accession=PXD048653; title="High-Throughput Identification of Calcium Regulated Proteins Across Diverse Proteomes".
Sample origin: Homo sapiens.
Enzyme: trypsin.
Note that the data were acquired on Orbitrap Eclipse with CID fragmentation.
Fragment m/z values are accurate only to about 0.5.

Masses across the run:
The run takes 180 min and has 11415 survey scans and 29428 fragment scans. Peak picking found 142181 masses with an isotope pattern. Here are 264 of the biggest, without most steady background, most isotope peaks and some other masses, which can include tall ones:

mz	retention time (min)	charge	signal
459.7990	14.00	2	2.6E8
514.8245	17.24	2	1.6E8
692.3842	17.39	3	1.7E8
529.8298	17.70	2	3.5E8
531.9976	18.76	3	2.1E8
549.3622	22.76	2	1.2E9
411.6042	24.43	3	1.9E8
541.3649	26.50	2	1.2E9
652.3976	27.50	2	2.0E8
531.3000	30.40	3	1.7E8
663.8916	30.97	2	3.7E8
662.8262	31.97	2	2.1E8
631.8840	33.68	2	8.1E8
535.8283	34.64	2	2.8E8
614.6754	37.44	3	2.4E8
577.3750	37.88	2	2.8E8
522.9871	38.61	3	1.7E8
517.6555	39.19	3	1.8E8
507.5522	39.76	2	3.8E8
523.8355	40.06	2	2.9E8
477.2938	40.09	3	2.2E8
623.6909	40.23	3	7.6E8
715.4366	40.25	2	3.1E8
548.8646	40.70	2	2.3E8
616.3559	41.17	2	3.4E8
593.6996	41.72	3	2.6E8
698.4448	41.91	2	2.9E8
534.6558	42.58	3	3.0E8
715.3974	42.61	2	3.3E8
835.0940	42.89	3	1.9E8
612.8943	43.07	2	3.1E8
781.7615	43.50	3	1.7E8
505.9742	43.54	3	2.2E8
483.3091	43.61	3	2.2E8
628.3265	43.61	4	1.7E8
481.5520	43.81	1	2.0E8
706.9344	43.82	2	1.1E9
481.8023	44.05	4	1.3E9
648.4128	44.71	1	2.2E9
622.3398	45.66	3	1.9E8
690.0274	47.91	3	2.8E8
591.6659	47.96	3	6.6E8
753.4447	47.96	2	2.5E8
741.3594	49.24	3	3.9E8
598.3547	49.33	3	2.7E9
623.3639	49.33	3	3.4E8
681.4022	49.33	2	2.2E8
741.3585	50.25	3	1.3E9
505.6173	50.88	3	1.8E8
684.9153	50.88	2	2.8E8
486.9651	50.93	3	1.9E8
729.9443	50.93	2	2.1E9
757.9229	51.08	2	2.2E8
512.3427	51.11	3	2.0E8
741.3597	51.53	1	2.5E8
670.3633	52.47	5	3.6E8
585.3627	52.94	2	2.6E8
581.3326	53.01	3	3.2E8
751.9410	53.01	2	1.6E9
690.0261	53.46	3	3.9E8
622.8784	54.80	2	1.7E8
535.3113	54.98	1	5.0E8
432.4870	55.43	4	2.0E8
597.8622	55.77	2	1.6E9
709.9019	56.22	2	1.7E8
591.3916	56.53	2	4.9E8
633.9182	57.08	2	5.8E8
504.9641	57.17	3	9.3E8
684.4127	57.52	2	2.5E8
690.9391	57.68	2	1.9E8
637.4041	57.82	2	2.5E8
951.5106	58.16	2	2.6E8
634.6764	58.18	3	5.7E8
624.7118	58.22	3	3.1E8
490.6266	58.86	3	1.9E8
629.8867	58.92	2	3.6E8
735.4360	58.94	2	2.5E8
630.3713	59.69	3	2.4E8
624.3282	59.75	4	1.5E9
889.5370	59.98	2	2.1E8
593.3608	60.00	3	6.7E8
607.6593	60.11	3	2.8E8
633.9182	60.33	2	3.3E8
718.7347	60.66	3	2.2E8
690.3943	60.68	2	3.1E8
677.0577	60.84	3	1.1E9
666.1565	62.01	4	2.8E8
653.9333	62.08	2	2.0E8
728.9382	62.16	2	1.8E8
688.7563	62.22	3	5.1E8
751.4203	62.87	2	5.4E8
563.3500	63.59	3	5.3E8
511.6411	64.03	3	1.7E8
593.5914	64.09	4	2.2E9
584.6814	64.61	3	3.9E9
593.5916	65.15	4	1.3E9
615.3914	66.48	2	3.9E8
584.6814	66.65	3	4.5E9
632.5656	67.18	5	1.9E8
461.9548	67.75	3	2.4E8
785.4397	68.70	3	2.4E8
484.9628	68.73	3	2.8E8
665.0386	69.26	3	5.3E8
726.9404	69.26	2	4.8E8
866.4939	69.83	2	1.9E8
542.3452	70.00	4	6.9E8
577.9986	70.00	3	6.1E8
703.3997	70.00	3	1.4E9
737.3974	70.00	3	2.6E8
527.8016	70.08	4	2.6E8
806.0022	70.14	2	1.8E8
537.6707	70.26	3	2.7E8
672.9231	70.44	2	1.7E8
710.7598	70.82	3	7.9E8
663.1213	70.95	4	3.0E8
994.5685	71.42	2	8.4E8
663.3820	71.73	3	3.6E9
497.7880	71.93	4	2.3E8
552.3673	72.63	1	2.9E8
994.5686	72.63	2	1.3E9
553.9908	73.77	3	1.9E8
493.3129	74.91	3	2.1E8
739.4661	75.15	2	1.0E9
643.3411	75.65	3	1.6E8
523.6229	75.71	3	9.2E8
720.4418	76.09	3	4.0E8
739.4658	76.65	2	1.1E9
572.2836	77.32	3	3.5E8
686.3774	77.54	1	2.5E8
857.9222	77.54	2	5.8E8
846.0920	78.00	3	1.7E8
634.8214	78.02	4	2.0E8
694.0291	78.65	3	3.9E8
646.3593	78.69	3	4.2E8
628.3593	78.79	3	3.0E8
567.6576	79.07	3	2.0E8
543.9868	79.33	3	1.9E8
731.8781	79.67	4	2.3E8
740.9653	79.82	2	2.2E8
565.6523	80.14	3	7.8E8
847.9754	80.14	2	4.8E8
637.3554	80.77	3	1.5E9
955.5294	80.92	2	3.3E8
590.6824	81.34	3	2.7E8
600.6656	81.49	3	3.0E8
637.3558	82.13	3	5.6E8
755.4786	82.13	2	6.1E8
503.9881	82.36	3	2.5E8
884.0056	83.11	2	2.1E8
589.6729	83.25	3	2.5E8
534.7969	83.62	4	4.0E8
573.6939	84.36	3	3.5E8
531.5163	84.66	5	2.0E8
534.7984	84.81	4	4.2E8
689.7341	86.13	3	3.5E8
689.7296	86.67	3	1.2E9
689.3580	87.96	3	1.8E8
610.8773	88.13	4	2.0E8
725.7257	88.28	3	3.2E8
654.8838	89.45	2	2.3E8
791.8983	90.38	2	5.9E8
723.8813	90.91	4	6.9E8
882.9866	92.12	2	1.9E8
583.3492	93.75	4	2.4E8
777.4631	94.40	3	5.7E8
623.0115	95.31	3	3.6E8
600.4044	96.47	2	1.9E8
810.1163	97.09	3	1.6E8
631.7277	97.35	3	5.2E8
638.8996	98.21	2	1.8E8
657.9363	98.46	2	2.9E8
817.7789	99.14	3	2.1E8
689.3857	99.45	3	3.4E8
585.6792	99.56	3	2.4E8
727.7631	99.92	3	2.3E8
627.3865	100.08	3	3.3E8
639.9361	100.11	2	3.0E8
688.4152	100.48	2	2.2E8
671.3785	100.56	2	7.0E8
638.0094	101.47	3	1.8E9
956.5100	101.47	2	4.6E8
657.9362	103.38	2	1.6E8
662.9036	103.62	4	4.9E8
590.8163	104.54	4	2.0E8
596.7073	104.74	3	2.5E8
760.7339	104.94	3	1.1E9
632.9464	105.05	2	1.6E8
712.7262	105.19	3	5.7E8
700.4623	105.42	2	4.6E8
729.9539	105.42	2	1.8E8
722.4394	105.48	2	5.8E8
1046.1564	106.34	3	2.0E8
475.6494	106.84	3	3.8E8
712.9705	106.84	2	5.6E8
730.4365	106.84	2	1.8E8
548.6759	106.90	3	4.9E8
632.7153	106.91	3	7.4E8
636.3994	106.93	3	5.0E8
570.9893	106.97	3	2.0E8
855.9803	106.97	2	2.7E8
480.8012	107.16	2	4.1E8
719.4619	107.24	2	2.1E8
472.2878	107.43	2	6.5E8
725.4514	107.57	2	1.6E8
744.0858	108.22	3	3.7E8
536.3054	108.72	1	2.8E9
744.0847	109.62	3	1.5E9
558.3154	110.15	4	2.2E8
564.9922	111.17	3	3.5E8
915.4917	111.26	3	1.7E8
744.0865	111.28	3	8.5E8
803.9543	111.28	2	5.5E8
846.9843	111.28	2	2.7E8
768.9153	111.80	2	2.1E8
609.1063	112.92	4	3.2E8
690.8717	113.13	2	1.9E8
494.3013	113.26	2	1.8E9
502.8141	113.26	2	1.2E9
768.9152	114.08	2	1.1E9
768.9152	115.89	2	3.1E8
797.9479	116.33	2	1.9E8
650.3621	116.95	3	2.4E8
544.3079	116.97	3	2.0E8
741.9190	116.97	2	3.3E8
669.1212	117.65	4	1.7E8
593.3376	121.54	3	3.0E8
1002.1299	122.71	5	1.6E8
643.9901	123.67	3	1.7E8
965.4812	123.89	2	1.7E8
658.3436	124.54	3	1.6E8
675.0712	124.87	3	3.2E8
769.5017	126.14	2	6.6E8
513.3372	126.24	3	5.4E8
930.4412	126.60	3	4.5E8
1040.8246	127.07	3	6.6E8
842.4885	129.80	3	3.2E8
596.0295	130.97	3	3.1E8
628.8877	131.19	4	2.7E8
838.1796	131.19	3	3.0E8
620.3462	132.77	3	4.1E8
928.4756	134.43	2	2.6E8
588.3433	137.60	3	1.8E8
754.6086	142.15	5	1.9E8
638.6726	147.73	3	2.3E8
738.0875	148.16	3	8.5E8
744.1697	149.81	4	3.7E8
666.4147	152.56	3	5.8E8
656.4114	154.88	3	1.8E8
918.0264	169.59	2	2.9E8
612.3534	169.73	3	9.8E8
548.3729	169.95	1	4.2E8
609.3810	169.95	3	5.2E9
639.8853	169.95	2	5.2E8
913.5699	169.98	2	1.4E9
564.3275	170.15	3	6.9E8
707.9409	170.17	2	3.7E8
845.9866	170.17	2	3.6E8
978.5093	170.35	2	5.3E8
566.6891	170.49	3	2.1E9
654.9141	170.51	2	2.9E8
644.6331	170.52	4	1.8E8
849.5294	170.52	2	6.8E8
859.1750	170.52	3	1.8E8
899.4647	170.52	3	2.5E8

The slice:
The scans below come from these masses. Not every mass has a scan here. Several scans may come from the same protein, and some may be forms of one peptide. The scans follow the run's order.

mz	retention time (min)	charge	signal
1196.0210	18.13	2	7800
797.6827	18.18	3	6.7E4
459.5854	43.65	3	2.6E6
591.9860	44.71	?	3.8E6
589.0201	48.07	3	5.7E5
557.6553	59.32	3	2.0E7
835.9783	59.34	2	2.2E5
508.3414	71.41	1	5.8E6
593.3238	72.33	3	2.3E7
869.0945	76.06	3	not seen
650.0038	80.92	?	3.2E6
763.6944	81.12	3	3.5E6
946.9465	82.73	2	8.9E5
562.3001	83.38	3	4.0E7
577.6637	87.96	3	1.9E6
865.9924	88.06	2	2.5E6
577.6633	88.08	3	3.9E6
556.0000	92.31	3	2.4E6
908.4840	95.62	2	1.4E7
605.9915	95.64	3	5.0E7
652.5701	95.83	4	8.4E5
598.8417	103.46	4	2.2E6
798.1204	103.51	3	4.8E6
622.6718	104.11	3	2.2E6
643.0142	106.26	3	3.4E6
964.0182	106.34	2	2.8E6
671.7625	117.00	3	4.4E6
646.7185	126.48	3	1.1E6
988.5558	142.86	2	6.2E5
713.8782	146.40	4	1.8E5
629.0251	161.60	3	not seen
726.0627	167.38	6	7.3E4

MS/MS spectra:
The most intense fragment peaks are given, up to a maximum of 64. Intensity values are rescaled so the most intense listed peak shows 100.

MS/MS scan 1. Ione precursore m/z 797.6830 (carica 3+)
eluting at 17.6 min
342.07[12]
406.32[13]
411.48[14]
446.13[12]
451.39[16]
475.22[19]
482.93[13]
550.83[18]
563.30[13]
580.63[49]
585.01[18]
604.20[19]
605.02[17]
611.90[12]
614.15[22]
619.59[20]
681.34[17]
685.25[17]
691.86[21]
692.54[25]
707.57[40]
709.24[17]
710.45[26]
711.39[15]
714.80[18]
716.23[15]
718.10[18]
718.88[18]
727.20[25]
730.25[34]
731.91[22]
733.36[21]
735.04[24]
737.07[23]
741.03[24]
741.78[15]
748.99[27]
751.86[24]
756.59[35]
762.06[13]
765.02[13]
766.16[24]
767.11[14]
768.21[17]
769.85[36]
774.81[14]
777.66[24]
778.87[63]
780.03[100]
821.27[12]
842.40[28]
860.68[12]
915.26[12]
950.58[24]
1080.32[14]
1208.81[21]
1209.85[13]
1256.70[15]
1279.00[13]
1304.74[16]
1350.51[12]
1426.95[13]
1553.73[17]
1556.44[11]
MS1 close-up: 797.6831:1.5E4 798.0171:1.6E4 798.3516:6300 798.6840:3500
Ion assignments: 451.39 is y1 +K(tmtpro) | 580.63 is y2 +E | 915.26 is y12^2 | 692.54 is b3 +(tmtpro)-EEE | 950.58 is b5 +EE | 1208.81 is b7 +EE | 1553.73 is b10 +DDD | 1209.85 is b7 M+1
Candidates:
#1 (tmtpro)-EEEEEEEDDDEEEK(tmtpro) [secure]

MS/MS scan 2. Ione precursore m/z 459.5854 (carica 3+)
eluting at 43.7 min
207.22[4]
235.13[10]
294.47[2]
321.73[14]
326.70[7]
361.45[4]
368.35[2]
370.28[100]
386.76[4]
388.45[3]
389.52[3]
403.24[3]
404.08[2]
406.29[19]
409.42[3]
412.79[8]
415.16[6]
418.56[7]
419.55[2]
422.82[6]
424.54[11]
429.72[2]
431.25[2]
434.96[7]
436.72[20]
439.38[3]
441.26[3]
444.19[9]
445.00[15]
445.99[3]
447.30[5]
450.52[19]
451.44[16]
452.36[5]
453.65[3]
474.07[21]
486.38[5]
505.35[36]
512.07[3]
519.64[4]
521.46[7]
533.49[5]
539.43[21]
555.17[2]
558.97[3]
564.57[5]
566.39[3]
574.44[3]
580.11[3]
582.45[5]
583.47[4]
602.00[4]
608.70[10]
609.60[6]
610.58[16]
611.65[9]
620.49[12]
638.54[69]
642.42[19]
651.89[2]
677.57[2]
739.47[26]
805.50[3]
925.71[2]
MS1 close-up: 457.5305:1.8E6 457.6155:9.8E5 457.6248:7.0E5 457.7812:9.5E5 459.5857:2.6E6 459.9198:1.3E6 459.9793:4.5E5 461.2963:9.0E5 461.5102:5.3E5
Ion assignments: 406.29 is y3 +C(cam)AR | 505.35 is y4 +V | 642.42 is y5 +H | 321.73 is y5^2 | 739.47 is y6 +P | 370.28 is y6^2 | 925.71 is y8 +SV | 539.43 is b2 +(tmtpro)-FS | 638.54 is b3 +V | 368.35 is b4^2 +P | 436.72 is b5^2 +H | 486.38 is b6^2 +V | 566.39 is b7^2 +C(cam) | 602.00 is b8^2 +A | 620.49 is b3-H2O | 610.58 is a3
Candidates:
#1 (tmtpro)-FSVPHVC(cam)AR [secure]

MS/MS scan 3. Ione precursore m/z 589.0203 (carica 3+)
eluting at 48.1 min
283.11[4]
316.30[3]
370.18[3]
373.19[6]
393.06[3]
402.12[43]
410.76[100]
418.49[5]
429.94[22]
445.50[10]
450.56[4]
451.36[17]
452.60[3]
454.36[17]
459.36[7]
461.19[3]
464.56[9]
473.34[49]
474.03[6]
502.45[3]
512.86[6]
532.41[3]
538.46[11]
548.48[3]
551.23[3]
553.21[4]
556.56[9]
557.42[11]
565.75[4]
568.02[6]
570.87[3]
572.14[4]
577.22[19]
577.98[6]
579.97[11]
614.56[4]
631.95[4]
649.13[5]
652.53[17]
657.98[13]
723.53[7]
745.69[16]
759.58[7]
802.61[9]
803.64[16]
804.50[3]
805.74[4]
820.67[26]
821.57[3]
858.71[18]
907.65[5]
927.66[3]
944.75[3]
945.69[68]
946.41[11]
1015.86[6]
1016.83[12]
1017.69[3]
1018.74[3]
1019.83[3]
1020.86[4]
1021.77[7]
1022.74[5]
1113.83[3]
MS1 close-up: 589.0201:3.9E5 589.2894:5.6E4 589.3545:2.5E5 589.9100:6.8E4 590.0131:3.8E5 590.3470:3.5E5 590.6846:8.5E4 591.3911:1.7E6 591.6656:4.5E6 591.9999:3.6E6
Ion assignments: 451.36 is y1 +K(tmtpro) | 538.46 is y2 +S | 652.53 is y3 +N | 723.53 is y4 +A | 820.67 is y5 +P | 410.76 is y5^2 | 907.65 is y6 +S | 454.36 is y6^2 | 1020.86 is y7 +L | 568.02 is y8^2 +N | 532.41 is b2 +(tmtpro)-QV | 745.69 is b4 +VN | 858.71 is b5 +L | 429.94 is b5^2 | 945.69 is b6 +S | 473.34 is b6^2 | 1113.83 is b8 +PA | 557.42 is b8^2 | 802.61 is y5-H2O | 803.64 is y5-NH3 | 402.12 is y5-H2O^2 | 445.50 is y6-H2O^2 | 464.56 is b6-H2O^2 | 657.98 is b10^2 or y10-H2O^2 | 804.50 is y5-NH3 M+1 | 821.57 is y5 M+1
Candidates:
#1 (tmtpro)-QVVNLSPANSK(tmtpro) [secure]

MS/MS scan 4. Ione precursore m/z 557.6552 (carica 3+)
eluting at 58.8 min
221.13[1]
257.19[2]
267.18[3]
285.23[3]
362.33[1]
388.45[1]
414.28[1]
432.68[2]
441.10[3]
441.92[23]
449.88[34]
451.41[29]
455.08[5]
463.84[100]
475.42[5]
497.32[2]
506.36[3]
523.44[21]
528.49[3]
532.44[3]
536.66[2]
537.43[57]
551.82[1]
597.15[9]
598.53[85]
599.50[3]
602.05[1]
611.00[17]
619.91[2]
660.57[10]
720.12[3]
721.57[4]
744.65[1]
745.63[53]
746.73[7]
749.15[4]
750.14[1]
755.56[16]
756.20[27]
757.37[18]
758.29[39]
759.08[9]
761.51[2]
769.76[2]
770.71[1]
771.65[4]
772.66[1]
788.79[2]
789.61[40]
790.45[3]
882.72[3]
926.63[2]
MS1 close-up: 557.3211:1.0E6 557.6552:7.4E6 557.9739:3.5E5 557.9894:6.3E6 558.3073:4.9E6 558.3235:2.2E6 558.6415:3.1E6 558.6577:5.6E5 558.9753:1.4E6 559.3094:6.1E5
Ion assignments: 451.41 is y1 +K(tmtpro) | 598.53 is y2 +F | 745.63 is y3 +F | 882.72 is y4 +H | 441.92 is y4^2 | 506.36 is y5^2 +E | 475.42 is b2 +(tmtpro)-GI | 532.44 is b3 +G | 660.57 is b4 +Q | 789.61 is b5 +E | 926.63 is b6 +H | 463.84 is b6^2 | 537.43 is b7^2 +F | 611.00 is b8^2 +F | 771.65 is b5-H2O | 455.08 is b6-H2O^2 | 528.49 is b7-H2O^2 | 599.50 is y2 M+1 | 746.73 is y3 M+1 | 772.66 is b5-H2O M+1 | 790.45 is b5 M+1
Candidates:
#1 (tmtpro)-GIGQEHFFK(tmtpro) [secure]

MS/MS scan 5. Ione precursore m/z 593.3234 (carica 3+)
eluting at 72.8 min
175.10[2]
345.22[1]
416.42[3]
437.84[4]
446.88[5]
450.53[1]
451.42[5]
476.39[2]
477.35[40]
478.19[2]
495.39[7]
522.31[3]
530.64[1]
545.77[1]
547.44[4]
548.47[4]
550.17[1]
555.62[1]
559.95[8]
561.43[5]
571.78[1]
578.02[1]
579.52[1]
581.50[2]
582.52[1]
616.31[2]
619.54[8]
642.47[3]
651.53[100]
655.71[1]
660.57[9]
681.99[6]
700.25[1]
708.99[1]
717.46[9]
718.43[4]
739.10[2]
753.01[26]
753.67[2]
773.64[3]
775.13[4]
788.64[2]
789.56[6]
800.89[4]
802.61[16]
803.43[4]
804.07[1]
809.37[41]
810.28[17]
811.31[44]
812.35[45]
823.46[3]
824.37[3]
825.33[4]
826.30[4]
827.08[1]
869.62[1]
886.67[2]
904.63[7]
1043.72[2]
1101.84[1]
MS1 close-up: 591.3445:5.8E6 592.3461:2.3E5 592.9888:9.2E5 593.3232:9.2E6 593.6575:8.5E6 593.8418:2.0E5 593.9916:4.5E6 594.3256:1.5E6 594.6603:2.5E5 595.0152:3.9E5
Ion assignments: 416.42 is y4 | 547.44 is y5 +M | 660.57 is y6 +L | 789.56 is y7 +E | 904.63 is y8 +D | 651.53 is y12^2 | 477.35 is b2 +(tmtpro)-GD | 619.54 is b4 +AA | 437.84 is b6^2 +VR | 495.39 is b7^2 +D | 559.95 is b8^2 +E | 681.99 is b10^2 +LM | 717.46 is b11^2 +A | 753.01 is b12^2 +A | 802.61 is b13^2 +V | 478.19 is b2 M+1
Candidates:
#1 (tmtpro)-GDAAVRDELMAAVR [secure]

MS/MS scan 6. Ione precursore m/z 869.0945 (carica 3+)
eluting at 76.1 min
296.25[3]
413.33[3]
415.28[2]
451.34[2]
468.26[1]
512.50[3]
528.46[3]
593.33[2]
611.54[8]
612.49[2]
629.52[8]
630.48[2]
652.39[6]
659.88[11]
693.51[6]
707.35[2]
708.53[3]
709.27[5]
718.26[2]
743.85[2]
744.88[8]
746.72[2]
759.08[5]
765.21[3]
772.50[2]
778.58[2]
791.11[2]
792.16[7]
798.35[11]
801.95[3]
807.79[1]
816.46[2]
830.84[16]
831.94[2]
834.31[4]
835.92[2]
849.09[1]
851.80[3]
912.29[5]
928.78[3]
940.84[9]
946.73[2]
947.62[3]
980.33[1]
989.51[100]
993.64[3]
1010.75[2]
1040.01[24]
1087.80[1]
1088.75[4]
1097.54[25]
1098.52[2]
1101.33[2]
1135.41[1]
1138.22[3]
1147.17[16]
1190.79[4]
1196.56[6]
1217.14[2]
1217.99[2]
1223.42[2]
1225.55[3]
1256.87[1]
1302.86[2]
Ion assignments: 451.34 is y1 +K(tmtpro) | 801.95 is y10^2 | 830.84 is y11^2 +G | 940.84 is y13^2 +GY | 659.88 is y14^3 +P | 693.51 is y15^3 +T | 413.33 is b4 | 528.46 is b5 +D | 629.52 is b6 +T | 296.25 is b3-H2O | 630.48 is b6 M+1
Candidates:
#1 LTVVDTPGYGDAINC(cam)RDC(cam)FK(tmtpro) [secure]

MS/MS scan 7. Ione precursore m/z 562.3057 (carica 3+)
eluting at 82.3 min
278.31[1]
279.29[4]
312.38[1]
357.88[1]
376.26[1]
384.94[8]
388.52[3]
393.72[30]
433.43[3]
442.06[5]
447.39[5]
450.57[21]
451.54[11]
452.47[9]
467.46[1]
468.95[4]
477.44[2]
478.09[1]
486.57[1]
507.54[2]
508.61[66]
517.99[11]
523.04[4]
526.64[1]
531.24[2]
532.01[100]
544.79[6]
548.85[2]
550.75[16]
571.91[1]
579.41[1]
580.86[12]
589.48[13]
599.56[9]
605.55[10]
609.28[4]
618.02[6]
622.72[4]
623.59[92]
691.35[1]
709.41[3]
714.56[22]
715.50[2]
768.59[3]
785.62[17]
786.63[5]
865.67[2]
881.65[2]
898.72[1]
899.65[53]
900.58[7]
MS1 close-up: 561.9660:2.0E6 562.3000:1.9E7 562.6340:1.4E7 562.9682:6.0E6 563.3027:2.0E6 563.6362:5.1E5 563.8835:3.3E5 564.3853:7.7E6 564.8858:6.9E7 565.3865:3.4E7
Ion assignments: 508.61 is y2 +GK(tmtpro) | 618.02 is b8^2 | 785.62 is y4-NH3 | 447.39 is a2 | 589.48 is b3 or b7^2 | 786.63 is y4-NH3 M+1
Candidates:
#1 (tmtpro)-AVNYMYMGK(tmtpro) [probable]

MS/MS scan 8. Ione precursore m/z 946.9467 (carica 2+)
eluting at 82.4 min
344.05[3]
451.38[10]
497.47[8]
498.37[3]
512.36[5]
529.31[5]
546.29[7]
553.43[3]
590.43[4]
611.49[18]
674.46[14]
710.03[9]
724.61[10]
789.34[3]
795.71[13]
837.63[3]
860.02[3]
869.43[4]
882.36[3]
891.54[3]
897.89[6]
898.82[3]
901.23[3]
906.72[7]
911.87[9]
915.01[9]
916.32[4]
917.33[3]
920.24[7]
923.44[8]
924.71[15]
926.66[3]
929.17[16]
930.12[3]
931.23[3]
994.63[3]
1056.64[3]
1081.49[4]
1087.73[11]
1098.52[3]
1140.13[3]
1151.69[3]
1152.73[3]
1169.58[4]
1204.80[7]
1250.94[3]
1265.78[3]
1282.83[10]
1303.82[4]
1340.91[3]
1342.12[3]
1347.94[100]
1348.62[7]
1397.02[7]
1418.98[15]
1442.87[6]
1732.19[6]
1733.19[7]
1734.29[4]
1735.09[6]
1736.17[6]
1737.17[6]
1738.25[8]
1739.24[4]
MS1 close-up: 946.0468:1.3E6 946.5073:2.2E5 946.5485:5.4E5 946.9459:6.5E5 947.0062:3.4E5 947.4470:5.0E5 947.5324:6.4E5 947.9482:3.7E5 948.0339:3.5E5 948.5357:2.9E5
Ion assignments: 451.38 is y1 +K(tmtpro) | 611.49 is y2 +C(cam) | 724.61 is y3 +L | 795.71 is y4 +A | 924.71 is y5 +E | 1087.73 is y6 +Y | 1250.94 is y7 +Y | 1347.94 is y8 +P | 674.46 is y8^2 | 1418.98 is y9 +A | 710.03 is y9^2 | 546.29 is b5 | 1098.52 is b9 | 1169.58 is b10 +A | 1282.83 is b11 +L | 1442.87 is b12 +C(cam) | 906.72 is y5-H2O | 529.31 is b5-NH3 | 789.34 is b7-NH3 | 1081.49 is b9-NH3 | 1151.69 is b10-H2O | 1152.73 is b10-NH3 | 1265.78 is b11-NH3
Candidates:
#1 DNNMAPYYEALC(cam)K(tmtpro) [secure]

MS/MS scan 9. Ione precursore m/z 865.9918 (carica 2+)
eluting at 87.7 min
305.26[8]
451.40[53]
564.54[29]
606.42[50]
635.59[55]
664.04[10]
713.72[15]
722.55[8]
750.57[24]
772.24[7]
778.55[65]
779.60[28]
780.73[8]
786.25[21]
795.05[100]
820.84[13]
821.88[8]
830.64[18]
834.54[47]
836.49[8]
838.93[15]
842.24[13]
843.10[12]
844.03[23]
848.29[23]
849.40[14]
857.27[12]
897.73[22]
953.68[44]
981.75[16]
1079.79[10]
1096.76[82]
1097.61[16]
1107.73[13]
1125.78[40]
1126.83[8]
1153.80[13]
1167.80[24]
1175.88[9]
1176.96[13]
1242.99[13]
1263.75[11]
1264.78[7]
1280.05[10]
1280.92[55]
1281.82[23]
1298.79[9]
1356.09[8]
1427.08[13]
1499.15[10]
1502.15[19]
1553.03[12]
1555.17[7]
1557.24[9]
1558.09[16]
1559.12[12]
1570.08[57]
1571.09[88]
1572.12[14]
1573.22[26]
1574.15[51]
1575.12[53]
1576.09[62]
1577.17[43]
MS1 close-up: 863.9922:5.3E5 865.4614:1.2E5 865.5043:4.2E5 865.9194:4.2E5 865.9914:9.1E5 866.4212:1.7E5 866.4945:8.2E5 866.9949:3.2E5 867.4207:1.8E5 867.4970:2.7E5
Ion assignments: 451.40 is y1 +K(tmtpro) | 564.54 is y2 +L | 635.59 is y3 +A | 750.57 is y4 +D | 897.73 is y5 +F | 722.55 is y7^2 +NK(tmtpro) | 1558.09 is y8 +N | 834.54 is b4 | 981.75 is b5 +F | 1096.76 is b6 +D | 1167.80 is b7 +A | 1280.92 is b8 +L | 1427.08 is y7-NH3 | 1079.79 is b6-NH3 | 1263.75 is b8-NH3 | 857.27 is prec-H2O^2 | 1097.61 is b6 M+1 | 1264.78 is b8-NH3 M+1 | 1281.82 is b8 M+1 | 1559.12 is y8 M+1
Candidates:
#1 (ac)-MNNK(tmtpro)FDALK(tmtpro) [probable]

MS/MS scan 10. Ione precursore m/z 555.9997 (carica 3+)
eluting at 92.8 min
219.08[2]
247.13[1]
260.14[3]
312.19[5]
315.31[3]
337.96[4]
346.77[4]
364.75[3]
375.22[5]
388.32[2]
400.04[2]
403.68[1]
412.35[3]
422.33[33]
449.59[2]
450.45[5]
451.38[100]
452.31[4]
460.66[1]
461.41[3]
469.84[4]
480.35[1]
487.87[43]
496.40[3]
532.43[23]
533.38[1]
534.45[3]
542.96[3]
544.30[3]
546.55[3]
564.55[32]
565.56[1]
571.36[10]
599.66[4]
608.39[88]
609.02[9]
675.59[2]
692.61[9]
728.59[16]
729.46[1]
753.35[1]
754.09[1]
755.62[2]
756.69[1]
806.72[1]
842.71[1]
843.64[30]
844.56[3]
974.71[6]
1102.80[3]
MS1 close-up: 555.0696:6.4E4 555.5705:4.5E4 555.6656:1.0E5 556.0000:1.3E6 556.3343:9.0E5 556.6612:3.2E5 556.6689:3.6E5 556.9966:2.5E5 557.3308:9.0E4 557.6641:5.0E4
Ion assignments: 451.38 is y1 +K(tmtpro) | 564.55 is y2 +L | 692.61 is y3 +Q | 346.77 is y3^2 | 412.35 is y4^2 +M | 469.84 is y5^2 +D | 532.43 is b2 +(tmtpro)-NL | 728.59 is b4 +PV | 843.64 is b5 +D | 422.33 is b5^2 | 974.71 is b6 +M | 487.87 is b6^2 | 1102.80 is b7 +Q | 608.39 is b8^2 +L | 546.55 is y2-H2O | 675.59 is y3-NH3 | 542.96 is b7-H2O^2 | 452.31 is y1 M+1 | 533.38 is b2 M+1 | 565.56 is y2 M+1 | 729.46 is b4 M+1 | 844.56 is b5 M+1
Candidates:
#1 (tmtpro)-NLPVDMQLK(tmtpro) [secure]

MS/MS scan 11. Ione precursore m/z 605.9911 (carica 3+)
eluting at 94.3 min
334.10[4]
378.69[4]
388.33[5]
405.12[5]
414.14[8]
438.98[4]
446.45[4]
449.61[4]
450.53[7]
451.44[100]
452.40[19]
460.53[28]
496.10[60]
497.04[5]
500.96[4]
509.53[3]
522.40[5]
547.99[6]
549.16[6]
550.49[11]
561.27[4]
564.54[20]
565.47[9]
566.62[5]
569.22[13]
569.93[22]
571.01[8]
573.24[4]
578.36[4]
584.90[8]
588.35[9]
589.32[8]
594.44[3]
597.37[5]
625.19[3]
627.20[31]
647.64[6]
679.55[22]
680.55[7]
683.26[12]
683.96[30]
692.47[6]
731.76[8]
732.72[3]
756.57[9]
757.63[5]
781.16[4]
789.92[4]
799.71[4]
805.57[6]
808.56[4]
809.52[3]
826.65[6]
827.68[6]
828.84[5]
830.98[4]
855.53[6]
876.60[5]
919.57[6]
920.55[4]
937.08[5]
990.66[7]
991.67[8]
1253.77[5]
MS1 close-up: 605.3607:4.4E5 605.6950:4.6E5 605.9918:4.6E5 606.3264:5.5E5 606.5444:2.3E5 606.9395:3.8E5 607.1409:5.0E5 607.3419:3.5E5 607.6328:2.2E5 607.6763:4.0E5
Ion assignments: 451.44 is y1 +K(tmtpro) | 564.54 is y2 +L | 679.55 is y3 +D | 826.65 is y4 +F | 414.14 is y4^2 | 449.61 is y5^2 +A | 756.57 is b3 +(tmtpro)-YC(cam)Q | 919.57 is b4 +Y | 460.53 is b4^2 | 990.66 is b5 +A | 496.10 is b5^2 | 569.22 is b6^2 +F | 627.20 is b7^2 +D | 683.26 is b8^2 +L | 808.56 is y4-H2O | 452.40 is y1 M+1 | 565.47 is y2 M+1 | 680.55 is y3 M+1 | 757.63 is b3 M+1
Candidates:
#1 (tmtpro)-YC(cam)QYAFDLK(tmtpro) [secure]

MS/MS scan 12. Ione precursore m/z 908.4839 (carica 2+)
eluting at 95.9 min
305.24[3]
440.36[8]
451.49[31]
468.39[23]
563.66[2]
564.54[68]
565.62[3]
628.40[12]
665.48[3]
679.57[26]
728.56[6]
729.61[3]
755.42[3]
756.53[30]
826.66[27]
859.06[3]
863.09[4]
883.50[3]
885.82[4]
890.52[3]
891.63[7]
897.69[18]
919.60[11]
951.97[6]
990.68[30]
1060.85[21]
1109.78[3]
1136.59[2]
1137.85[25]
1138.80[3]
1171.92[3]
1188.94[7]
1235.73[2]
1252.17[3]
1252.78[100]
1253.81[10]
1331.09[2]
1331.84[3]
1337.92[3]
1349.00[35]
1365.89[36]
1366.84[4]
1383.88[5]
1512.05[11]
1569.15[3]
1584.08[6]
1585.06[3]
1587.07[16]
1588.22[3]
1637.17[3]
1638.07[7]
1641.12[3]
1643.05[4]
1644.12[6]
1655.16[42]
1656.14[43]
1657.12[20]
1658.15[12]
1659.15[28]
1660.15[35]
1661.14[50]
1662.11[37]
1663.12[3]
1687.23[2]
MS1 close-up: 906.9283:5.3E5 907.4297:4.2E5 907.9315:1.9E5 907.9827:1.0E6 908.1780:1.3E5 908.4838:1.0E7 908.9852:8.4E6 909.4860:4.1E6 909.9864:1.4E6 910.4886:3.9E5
The same neutral mass as scan 11, in a different charge state, but 2 min later. Shared peaks include that scan's b3, b4, b5, y1, y2, y3 and y4.
Ion assignments: 451.49 is y1 +K(tmtpro) | 564.54 is y2 +L | 679.57 is y3 +D | 826.66 is y4 +F | 897.69 is y5 +A | 1060.85 is y6 +Y | 1188.94 is y7 +Q | 1349.00 is y8 +C(cam) | 468.39 is b1 +(tmtpro)-Y | 628.40 is b2 +C(cam) | 756.53 is b3 +Q | 919.60 is b4 +Y | 990.68 is b5 +A | 1137.85 is b6 +F | 1252.78 is b7 +D | 1365.89 is b8 +L | 1171.92 is y7-NH3 | 1331.84 is y8-NH3 | 1235.73 is b7-NH3 | 440.36 is a1 | 728.56 is a3 | 891.63 is a4 | 1109.78 is a6 | 565.62 is y2 M+1 | 1138.80 is b6 M+1 | 1253.81 is b7 M+1 | 1366.84 is b8 M+1
Candidates:
#1 (tmtpro)-YC(cam)QYAFDLK(tmtpro) [secure]

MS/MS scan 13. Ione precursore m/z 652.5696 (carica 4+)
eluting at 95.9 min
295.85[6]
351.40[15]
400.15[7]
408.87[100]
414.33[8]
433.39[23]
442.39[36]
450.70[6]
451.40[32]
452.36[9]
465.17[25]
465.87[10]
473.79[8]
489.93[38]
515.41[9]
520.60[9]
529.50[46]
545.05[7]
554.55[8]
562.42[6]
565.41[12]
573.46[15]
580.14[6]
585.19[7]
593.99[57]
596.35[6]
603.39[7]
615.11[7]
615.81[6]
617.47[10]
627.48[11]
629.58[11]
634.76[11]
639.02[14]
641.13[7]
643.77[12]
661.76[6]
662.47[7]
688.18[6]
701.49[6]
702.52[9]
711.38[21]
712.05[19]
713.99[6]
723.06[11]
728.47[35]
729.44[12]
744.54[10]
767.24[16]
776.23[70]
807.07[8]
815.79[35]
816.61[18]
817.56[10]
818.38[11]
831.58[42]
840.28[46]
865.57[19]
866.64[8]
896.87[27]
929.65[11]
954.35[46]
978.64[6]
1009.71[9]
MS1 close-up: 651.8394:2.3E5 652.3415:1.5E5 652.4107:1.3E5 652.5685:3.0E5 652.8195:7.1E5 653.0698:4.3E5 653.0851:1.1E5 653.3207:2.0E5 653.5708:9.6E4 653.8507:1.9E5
Ion assignments: 565.41 is y4 | 728.47 is y5 +Y | 865.57 is y6 +H | 433.39 is y6^2 | 978.64 is y7 +L | 489.93 is y7^2 | 776.23 is y12^2 | 840.28 is y13^2 +Q | 896.87 is y14^2 +L | 954.35 is y15^2 +D | 723.06 is y17^3 +MQ | 442.39 is b1 +(tmtpro)-H | 573.46 is b2 +M | 701.49 is b3 +Q | 351.40 is b3^2 | 408.87 is b4^2 +D | 929.65 is b5 +L | 529.50 is b6^2 +Q | 593.99 is b7^2 +E | 815.79 is b11^2 | 702.52 is y11-H2O^2 | 414.33 is a1 | 711.38 is y11^2 or y5-NH3 | 729.44 is y5 M+1 | 866.64 is y6 M+1
Candidates:
#1 (tmtpro)-HMQDLQEVTQDLHYENFR [secure]

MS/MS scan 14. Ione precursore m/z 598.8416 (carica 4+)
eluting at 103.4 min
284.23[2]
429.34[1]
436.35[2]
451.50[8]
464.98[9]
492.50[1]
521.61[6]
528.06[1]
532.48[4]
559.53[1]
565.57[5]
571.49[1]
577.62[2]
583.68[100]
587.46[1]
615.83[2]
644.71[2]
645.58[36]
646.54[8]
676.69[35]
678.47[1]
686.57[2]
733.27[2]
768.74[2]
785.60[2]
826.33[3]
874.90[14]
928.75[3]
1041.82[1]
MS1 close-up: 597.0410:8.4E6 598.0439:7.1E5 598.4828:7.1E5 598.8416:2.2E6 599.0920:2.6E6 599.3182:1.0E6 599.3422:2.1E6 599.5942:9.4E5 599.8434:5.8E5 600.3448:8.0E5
Ion assignments: 676.69 is y12^2 | 451.50 is y12^3 | 733.27 is y13^2 +L | 826.33 is y15^2 +DA | 874.90 is y16^2 +P | 583.68 is y16^3 | 532.48 is b3 +(tmtpro)-LGG | 645.58 is b4 +I | 928.75 is b7 +PDA | 464.98 is b7^2 | 521.61 is b8^2 +L | 646.54 is b4 M+1
Candidates:
#1 (tmtpro)-LGGIPDALPTVAAPRPVC(cam)QR [probable]

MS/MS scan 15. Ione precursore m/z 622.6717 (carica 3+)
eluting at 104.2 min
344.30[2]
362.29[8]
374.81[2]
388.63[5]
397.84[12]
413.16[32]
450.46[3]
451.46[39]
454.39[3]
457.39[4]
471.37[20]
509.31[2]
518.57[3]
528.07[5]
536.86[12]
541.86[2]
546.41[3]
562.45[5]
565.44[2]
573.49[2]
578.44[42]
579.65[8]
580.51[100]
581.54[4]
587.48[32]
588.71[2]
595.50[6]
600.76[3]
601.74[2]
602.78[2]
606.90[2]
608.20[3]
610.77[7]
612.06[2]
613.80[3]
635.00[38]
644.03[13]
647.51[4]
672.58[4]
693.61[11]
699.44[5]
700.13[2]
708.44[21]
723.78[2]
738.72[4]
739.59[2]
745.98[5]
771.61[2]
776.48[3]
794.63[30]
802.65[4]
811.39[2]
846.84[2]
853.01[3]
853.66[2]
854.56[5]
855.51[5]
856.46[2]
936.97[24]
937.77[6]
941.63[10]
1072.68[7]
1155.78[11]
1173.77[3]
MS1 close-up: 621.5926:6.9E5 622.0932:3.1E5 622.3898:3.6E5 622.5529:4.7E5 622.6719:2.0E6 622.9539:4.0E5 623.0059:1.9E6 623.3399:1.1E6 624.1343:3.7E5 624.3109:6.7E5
Ion assignments: 451.46 is y1 +K(tmtpro) | 580.51 is y2 +E | 693.61 is y3 +I | 794.63 is y4 +T | 518.57 is b2 +(tmtpro)-NV | 647.51 is b3 +E | 941.63 is b5 +M(ox)F | 471.37 is b5^2 | 1173.77 is b7 +MT | 587.48 is b7^2 | 644.03 is b8^2 +I | 708.44 is b9^2 +E | 562.45 is y2-H2O | 1155.78 is b7-H2O | 578.44 is b7-H2O^2 | 635.00 is b8-H2O^2 | 397.84 is y4^2 or b4^2 | 536.86 is b6^2 or y6^2 | 581.54 is y2 M+1
Candidates:
#1 (tmtpro)-NVEM(ox)FMTIEK(tmtpro) [favoured]
#2 (tmtpro)-NVEMFM(ox)TIEK(tmtpro) [outside chance]
Positional isomers that this scan does not fully resolve.

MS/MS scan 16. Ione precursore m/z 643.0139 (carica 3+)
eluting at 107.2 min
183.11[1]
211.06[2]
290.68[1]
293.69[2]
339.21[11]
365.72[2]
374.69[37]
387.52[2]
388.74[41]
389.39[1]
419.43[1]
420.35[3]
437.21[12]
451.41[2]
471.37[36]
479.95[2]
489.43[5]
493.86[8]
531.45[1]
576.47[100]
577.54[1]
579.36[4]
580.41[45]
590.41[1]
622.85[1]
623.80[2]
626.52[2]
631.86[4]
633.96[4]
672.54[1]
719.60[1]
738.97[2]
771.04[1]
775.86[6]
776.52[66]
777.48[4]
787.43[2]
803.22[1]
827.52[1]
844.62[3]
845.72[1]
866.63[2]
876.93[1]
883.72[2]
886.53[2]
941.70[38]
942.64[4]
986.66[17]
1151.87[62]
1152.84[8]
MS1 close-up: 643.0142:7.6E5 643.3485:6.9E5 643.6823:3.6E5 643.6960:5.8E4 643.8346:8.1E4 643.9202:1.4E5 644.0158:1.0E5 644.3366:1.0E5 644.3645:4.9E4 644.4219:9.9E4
Ion assignments: 844.62 is y8 | 941.70 is y9 +P | 471.37 is y9^2 | 1151.87 is y11 +PL | 576.47 is y11^2 | 420.35 is b1 +(tmtpro)-D | 580.41 is b2 +C(cam) | 339.21 is b3^2 +P | 776.52 is b4 +V | 388.74 is b4^2 | 437.21 is b5^2 +P | 986.66 is b6 +L | 493.86 is b6^2 | 777.48 is b4 M+1 | 845.72 is y8 M+1 | 942.64 is y9 M+1 | 1152.84 is y11 M+1
Candidates:
#1 (tmtpro)-DC(cam)PVPLPGDGDLLVR [secure]

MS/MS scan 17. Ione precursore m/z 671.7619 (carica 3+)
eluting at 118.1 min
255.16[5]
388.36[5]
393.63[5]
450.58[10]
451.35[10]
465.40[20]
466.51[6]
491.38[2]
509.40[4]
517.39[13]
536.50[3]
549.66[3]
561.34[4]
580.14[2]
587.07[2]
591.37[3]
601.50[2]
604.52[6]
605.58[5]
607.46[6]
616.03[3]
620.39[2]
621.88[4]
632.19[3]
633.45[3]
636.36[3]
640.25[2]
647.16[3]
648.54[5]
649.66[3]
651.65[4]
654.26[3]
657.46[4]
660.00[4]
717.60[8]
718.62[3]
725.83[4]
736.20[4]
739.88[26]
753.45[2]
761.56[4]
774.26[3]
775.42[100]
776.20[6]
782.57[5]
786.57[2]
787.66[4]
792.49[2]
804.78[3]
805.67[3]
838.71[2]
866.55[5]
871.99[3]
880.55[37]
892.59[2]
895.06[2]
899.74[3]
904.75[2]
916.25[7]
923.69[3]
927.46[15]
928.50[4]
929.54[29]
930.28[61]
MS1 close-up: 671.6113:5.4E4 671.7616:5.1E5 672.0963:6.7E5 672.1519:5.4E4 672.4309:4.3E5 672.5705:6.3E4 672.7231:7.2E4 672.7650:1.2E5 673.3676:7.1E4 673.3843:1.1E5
Ion assignments: 255.16 is y2 +VH | 465.40 is y4 +PL | 536.50 is y5 +A | 491.38 is b2 +(tmtpro)-SV | 604.52 is b3 +L | 717.60 is b4 +I | 739.88 is b8^2 | 775.42 is b9^2 +A | 880.55 is b11^2 +PL | 929.54 is b12^2 +V | 450.58 is b6-H2O^2 | 466.51 is y4 M+1 | 718.62 is b4 M+1
Candidates:
#1 (tmtpro)-SVLISLK(tmtpro)QAPLVH [secure]

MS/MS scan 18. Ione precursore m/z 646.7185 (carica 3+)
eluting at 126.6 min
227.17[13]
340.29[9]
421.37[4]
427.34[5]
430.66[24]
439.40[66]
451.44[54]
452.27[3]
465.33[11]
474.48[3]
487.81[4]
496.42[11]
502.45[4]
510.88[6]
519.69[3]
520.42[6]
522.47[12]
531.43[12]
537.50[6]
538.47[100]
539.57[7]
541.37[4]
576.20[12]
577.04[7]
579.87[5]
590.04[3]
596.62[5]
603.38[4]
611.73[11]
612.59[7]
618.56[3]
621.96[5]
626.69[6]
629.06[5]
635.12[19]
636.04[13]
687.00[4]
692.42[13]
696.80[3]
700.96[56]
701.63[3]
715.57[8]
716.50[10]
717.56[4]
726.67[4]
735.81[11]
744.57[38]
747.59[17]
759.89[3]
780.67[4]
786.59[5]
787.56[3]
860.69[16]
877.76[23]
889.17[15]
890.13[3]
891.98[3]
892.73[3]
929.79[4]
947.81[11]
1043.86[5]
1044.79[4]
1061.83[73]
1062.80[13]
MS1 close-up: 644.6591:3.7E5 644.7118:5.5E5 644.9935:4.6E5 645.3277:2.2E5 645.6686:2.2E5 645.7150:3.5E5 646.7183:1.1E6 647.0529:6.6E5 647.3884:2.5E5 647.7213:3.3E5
Ion assignments: 451.44 is y1 +K(tmtpro) | 538.47 is y2 +S | 780.67 is y4 +EI | 877.76 is y5 +P | 439.40 is y5^2 | 496.42 is y6^2 +N | 596.62 is y8^2 +LS | 618.56 is b3 +(tmtpro)-LLS | 747.59 is b4 +E | 860.69 is b5 +L | 947.81 is b6 +S | 474.48 is b6^2 | 1061.83 is b7 +N | 700.96 is b10^2 +PEI | 744.57 is b11^2 +S | 520.42 is y2-H2O | 465.33 is b6-H2O^2 | 522.47 is b7-H2O^2 | 735.81 is b11-H2O^2 | 531.43 is b2 or b7^2 | 452.27 is y1 M+1 | 539.57 is y2 M+1 | 1062.80 is b7 M+1
Candidates:
#1 (tmtpro)-LLSELSNPEISK(tmtpro) [secure]

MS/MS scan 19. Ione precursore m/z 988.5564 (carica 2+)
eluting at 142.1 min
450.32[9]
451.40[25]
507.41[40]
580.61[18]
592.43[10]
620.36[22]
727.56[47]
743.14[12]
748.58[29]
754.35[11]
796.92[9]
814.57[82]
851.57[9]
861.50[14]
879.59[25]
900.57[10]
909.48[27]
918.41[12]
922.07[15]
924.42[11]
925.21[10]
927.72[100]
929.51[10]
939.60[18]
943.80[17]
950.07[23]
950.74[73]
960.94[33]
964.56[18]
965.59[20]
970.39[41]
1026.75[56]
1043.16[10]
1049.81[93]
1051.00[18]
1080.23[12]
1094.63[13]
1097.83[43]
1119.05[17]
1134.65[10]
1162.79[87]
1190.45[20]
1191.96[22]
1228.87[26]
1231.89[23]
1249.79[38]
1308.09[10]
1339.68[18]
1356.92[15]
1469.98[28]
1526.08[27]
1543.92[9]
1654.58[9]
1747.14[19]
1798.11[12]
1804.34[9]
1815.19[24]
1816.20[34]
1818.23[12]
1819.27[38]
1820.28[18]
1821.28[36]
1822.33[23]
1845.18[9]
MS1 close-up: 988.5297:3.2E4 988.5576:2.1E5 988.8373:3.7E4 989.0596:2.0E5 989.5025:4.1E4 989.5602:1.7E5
Ion assignments: 451.40 is y1 +K(tmtpro) | 580.61 is y2 +E | 727.56 is y3 +F | 814.57 is y4 +S | 927.72 is y5 +L | 1026.75 is y6 +V | 1097.83 is y7 +A | 1228.87 is y8 +M | 1356.92 is y9 +Q | 1469.98 is y10 +L | 507.41 is b2 +(tmtpro)-SD | 620.36 is b3 +L | 748.58 is b4 +Q | 879.59 is b5 +M | 950.74 is b6 +A | 1049.81 is b7 +V | 1162.79 is b8 +L | 1249.79 is b9 +S | 861.50 is b5-H2O | 1231.89 is b9-H2O | 592.43 is a3 | 851.57 is a5 | 1051.00 is b7 M+1
Candidates:
#1 (tmtpro)-SDLQMAVLSFEK(tmtpro) [secure]

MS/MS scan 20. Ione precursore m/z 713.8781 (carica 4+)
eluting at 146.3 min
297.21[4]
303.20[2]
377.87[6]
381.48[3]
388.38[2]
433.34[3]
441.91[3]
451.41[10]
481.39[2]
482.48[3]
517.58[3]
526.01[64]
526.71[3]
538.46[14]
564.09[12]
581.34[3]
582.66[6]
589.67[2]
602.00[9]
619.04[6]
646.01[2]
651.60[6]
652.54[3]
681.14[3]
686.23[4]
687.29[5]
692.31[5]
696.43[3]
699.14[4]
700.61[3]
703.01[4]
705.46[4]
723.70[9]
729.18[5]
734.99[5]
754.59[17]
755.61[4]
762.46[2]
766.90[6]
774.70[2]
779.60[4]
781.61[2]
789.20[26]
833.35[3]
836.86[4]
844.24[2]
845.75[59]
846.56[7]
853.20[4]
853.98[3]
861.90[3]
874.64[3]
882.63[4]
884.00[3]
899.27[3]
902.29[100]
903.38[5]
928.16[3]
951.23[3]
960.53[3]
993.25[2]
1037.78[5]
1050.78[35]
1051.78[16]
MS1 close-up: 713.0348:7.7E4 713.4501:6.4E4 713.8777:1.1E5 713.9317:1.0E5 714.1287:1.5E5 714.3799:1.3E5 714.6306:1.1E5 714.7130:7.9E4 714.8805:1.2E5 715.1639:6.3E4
Ion assignments: 303.20 is y2 +QR | 754.59 is y6 | 882.63 is y7 +Q | 1050.78 is y9 +PA | 526.01 is y9^2 | 723.70 is b10^2 | 789.20 is b11^2 +M | 845.75 is b12^2 +L | 902.29 is b13^2 +I | 755.61 is y6 M+1 | 1051.78 is y9 M+1
Candidates:
#1 (tmtpro)-IEAAHC(cam)LAC(cam)DMLIPAQPQLLQR [probable]

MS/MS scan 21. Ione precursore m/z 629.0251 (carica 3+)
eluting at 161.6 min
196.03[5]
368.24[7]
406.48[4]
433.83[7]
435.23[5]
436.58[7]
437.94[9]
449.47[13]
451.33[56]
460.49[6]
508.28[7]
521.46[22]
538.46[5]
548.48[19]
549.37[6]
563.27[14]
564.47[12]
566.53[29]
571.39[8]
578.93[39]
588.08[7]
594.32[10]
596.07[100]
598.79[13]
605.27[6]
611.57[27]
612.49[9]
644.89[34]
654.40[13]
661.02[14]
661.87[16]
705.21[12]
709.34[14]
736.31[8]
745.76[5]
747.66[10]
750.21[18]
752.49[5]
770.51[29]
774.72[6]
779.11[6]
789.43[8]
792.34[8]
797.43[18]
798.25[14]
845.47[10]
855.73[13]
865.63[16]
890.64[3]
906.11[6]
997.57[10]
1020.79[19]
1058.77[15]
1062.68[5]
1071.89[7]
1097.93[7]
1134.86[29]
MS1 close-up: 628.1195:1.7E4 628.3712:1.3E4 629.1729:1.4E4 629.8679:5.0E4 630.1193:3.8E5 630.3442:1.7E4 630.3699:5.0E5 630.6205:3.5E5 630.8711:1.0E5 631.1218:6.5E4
Ion assignments: nothing assigned
Candidates: unassigned

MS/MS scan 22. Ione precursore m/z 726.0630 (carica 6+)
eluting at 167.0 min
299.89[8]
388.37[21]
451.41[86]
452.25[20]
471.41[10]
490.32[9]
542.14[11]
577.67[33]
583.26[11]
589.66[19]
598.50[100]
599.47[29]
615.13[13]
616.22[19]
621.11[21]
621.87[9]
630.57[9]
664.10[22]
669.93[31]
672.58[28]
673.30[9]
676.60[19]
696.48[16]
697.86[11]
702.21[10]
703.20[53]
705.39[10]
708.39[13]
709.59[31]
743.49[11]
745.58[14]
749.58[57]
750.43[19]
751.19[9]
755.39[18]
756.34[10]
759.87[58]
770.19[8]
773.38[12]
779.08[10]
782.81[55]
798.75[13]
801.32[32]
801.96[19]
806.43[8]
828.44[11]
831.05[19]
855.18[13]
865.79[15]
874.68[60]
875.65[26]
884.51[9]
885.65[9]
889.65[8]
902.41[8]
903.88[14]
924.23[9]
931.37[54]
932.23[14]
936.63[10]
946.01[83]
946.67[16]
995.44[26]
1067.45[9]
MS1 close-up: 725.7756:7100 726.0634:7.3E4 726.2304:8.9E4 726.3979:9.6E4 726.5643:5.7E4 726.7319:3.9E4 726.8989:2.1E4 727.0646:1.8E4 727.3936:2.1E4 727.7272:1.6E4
Ion assignments: 451.41 is y1 +K(tmtpro) | 598.50 is y2 +F | 299.89 is y2^2 | 745.58 is y3 +F | 889.65 is y5 +GS | 672.58 is b10^2 | 801.32 is b13^2 +VGT | 874.68 is b14^2 +F | 931.37 is b15^2 +I | 452.25 is y1 M+1 | 599.47 is y2 M+1
Candidates:
#1 (tmtpro)-LSGSARPQELVGTFIQQEVGK(tmtpro)PEDEASGSFFK(tmtpro) [probable]

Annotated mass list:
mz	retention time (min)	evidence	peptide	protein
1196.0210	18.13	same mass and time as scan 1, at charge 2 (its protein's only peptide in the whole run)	(tmtpro)-EEEEEEEDDDEEEK(tmtpro)	PPM1F (rests on one peptide)
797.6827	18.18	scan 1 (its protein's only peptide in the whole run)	(tmtpro)-EEEEEEEDDDEEEK(tmtpro)	PPM1F (rests on one peptide)
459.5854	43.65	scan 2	(tmtpro)-FSVPHVC(cam)AR	SEC16A
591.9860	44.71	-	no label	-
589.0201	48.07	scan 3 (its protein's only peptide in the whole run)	(tmtpro)-QVVNLSPANSK(tmtpro)	MAML2 (rests on one peptide)
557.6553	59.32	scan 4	(tmtpro)-GIGQEHFFK(tmtpro)	AKAP8
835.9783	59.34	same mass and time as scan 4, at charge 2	(tmtpro)-GIGQEHFFK(tmtpro)	AKAP8
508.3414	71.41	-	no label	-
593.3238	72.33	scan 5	(tmtpro)-GDAAVRDELMAAVR	PSMD6
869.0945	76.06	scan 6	LTVVDTPGYGDAINC(cam)RDC(cam)FK(tmtpro)	SEPTIN2
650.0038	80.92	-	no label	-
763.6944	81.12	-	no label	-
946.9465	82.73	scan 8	DNNMAPYYEALC(cam)K(tmtpro)	PSMD6
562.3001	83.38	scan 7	(tmtpro)-AVNYMYMGK(tmtpro)	PTGR3
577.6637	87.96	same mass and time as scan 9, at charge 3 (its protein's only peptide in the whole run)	(ac)-MNNK(tmtpro)FDALK(tmtpro)	EIF4E2 (rests on one peptide)
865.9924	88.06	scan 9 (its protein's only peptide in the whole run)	(ac)-MNNK(tmtpro)FDALK(tmtpro)	EIF4E2 (rests on one peptide)
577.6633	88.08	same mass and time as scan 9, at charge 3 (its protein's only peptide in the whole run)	(ac)-MNNK(tmtpro)FDALK(tmtpro)	EIF4E2 (rests on one peptide)
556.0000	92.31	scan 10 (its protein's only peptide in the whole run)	(tmtpro)-NLPVDMQLK(tmtpro)	SPDL1 (rests on one peptide)
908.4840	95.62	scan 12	(tmtpro)-YC(cam)QYAFDLK(tmtpro)	SMAD4
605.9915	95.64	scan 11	(tmtpro)-YC(cam)QYAFDLK(tmtpro)	SMAD4
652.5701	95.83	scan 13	(tmtpro)-HMQDLQEVTQDLHYENFR	SEPTIN2
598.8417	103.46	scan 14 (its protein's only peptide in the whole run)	(tmtpro)-LGGIPDALPTVAAPRPVC(cam)QR	PDCD2L (rests on one peptide)
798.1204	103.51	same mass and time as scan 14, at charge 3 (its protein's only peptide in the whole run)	(tmtpro)-LGGIPDALPTVAAPRPVC(cam)QR	PDCD2L (rests on one peptide)
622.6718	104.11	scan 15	(tmtpro)-NVEM(ox)FMTIEK(tmtpro) (site uncertain)	SMARCC2 (or a close relative)
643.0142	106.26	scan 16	(tmtpro)-DC(cam)PVPLPGDGDLLVR	PTGR3
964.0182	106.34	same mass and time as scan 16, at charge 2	(tmtpro)-DC(cam)PVPLPGDGDLLVR	PTGR3
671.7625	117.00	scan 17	(tmtpro)-SVLISLK(tmtpro)QAPLVH	CLTA
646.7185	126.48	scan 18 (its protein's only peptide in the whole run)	(tmtpro)-LLSELSNPEISK(tmtpro)	DMXL1 (rests on one peptide)
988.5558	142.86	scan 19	(tmtpro)-SDLQMAVLSFEK(tmtpro)	UBA6
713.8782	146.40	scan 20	(tmtpro)-IEAAHC(cam)LAC(cam)DMLIPAQPQLLQR	AKAP8
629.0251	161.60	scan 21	no label	-
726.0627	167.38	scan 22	(tmtpro)-LSGSARPQELVGTFIQQEVGK(tmtpro)PEDEASGSFFK(tmtpro)	SEC16A

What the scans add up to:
- Scans 2 and 22: 2 peptides of Protein transport protein Sec16A (SEC16A, O15027). These scans cover residues 533-564 and 1445-1453 of its 2357 residues.
- Scans 4 and 20: 2 peptides of A-kinase anchor protein 8 (AKAP8, O43823). These scans cover residues 466-474 and 476-497 of its 692 residues.
- Scans 5 and 8: 2 peptides of 26S proteasome non-ATPase regulatory subunit 6 (PSMD6, Q15008). These scans cover residues 33-59 of its 389 residues.
- Scans 6 and 13: 2 peptides of Septin-2 (SEPTIN2, Q15019). These scans cover residues 97-116 and 283-300 of its 361 residues.
- Scans 7 and 16: 2 peptides of Prostaglandin reductase 3 (PTGR3, Q8N4Q0). These scans cover residues 54-68 and 352-360 of its 377 residues.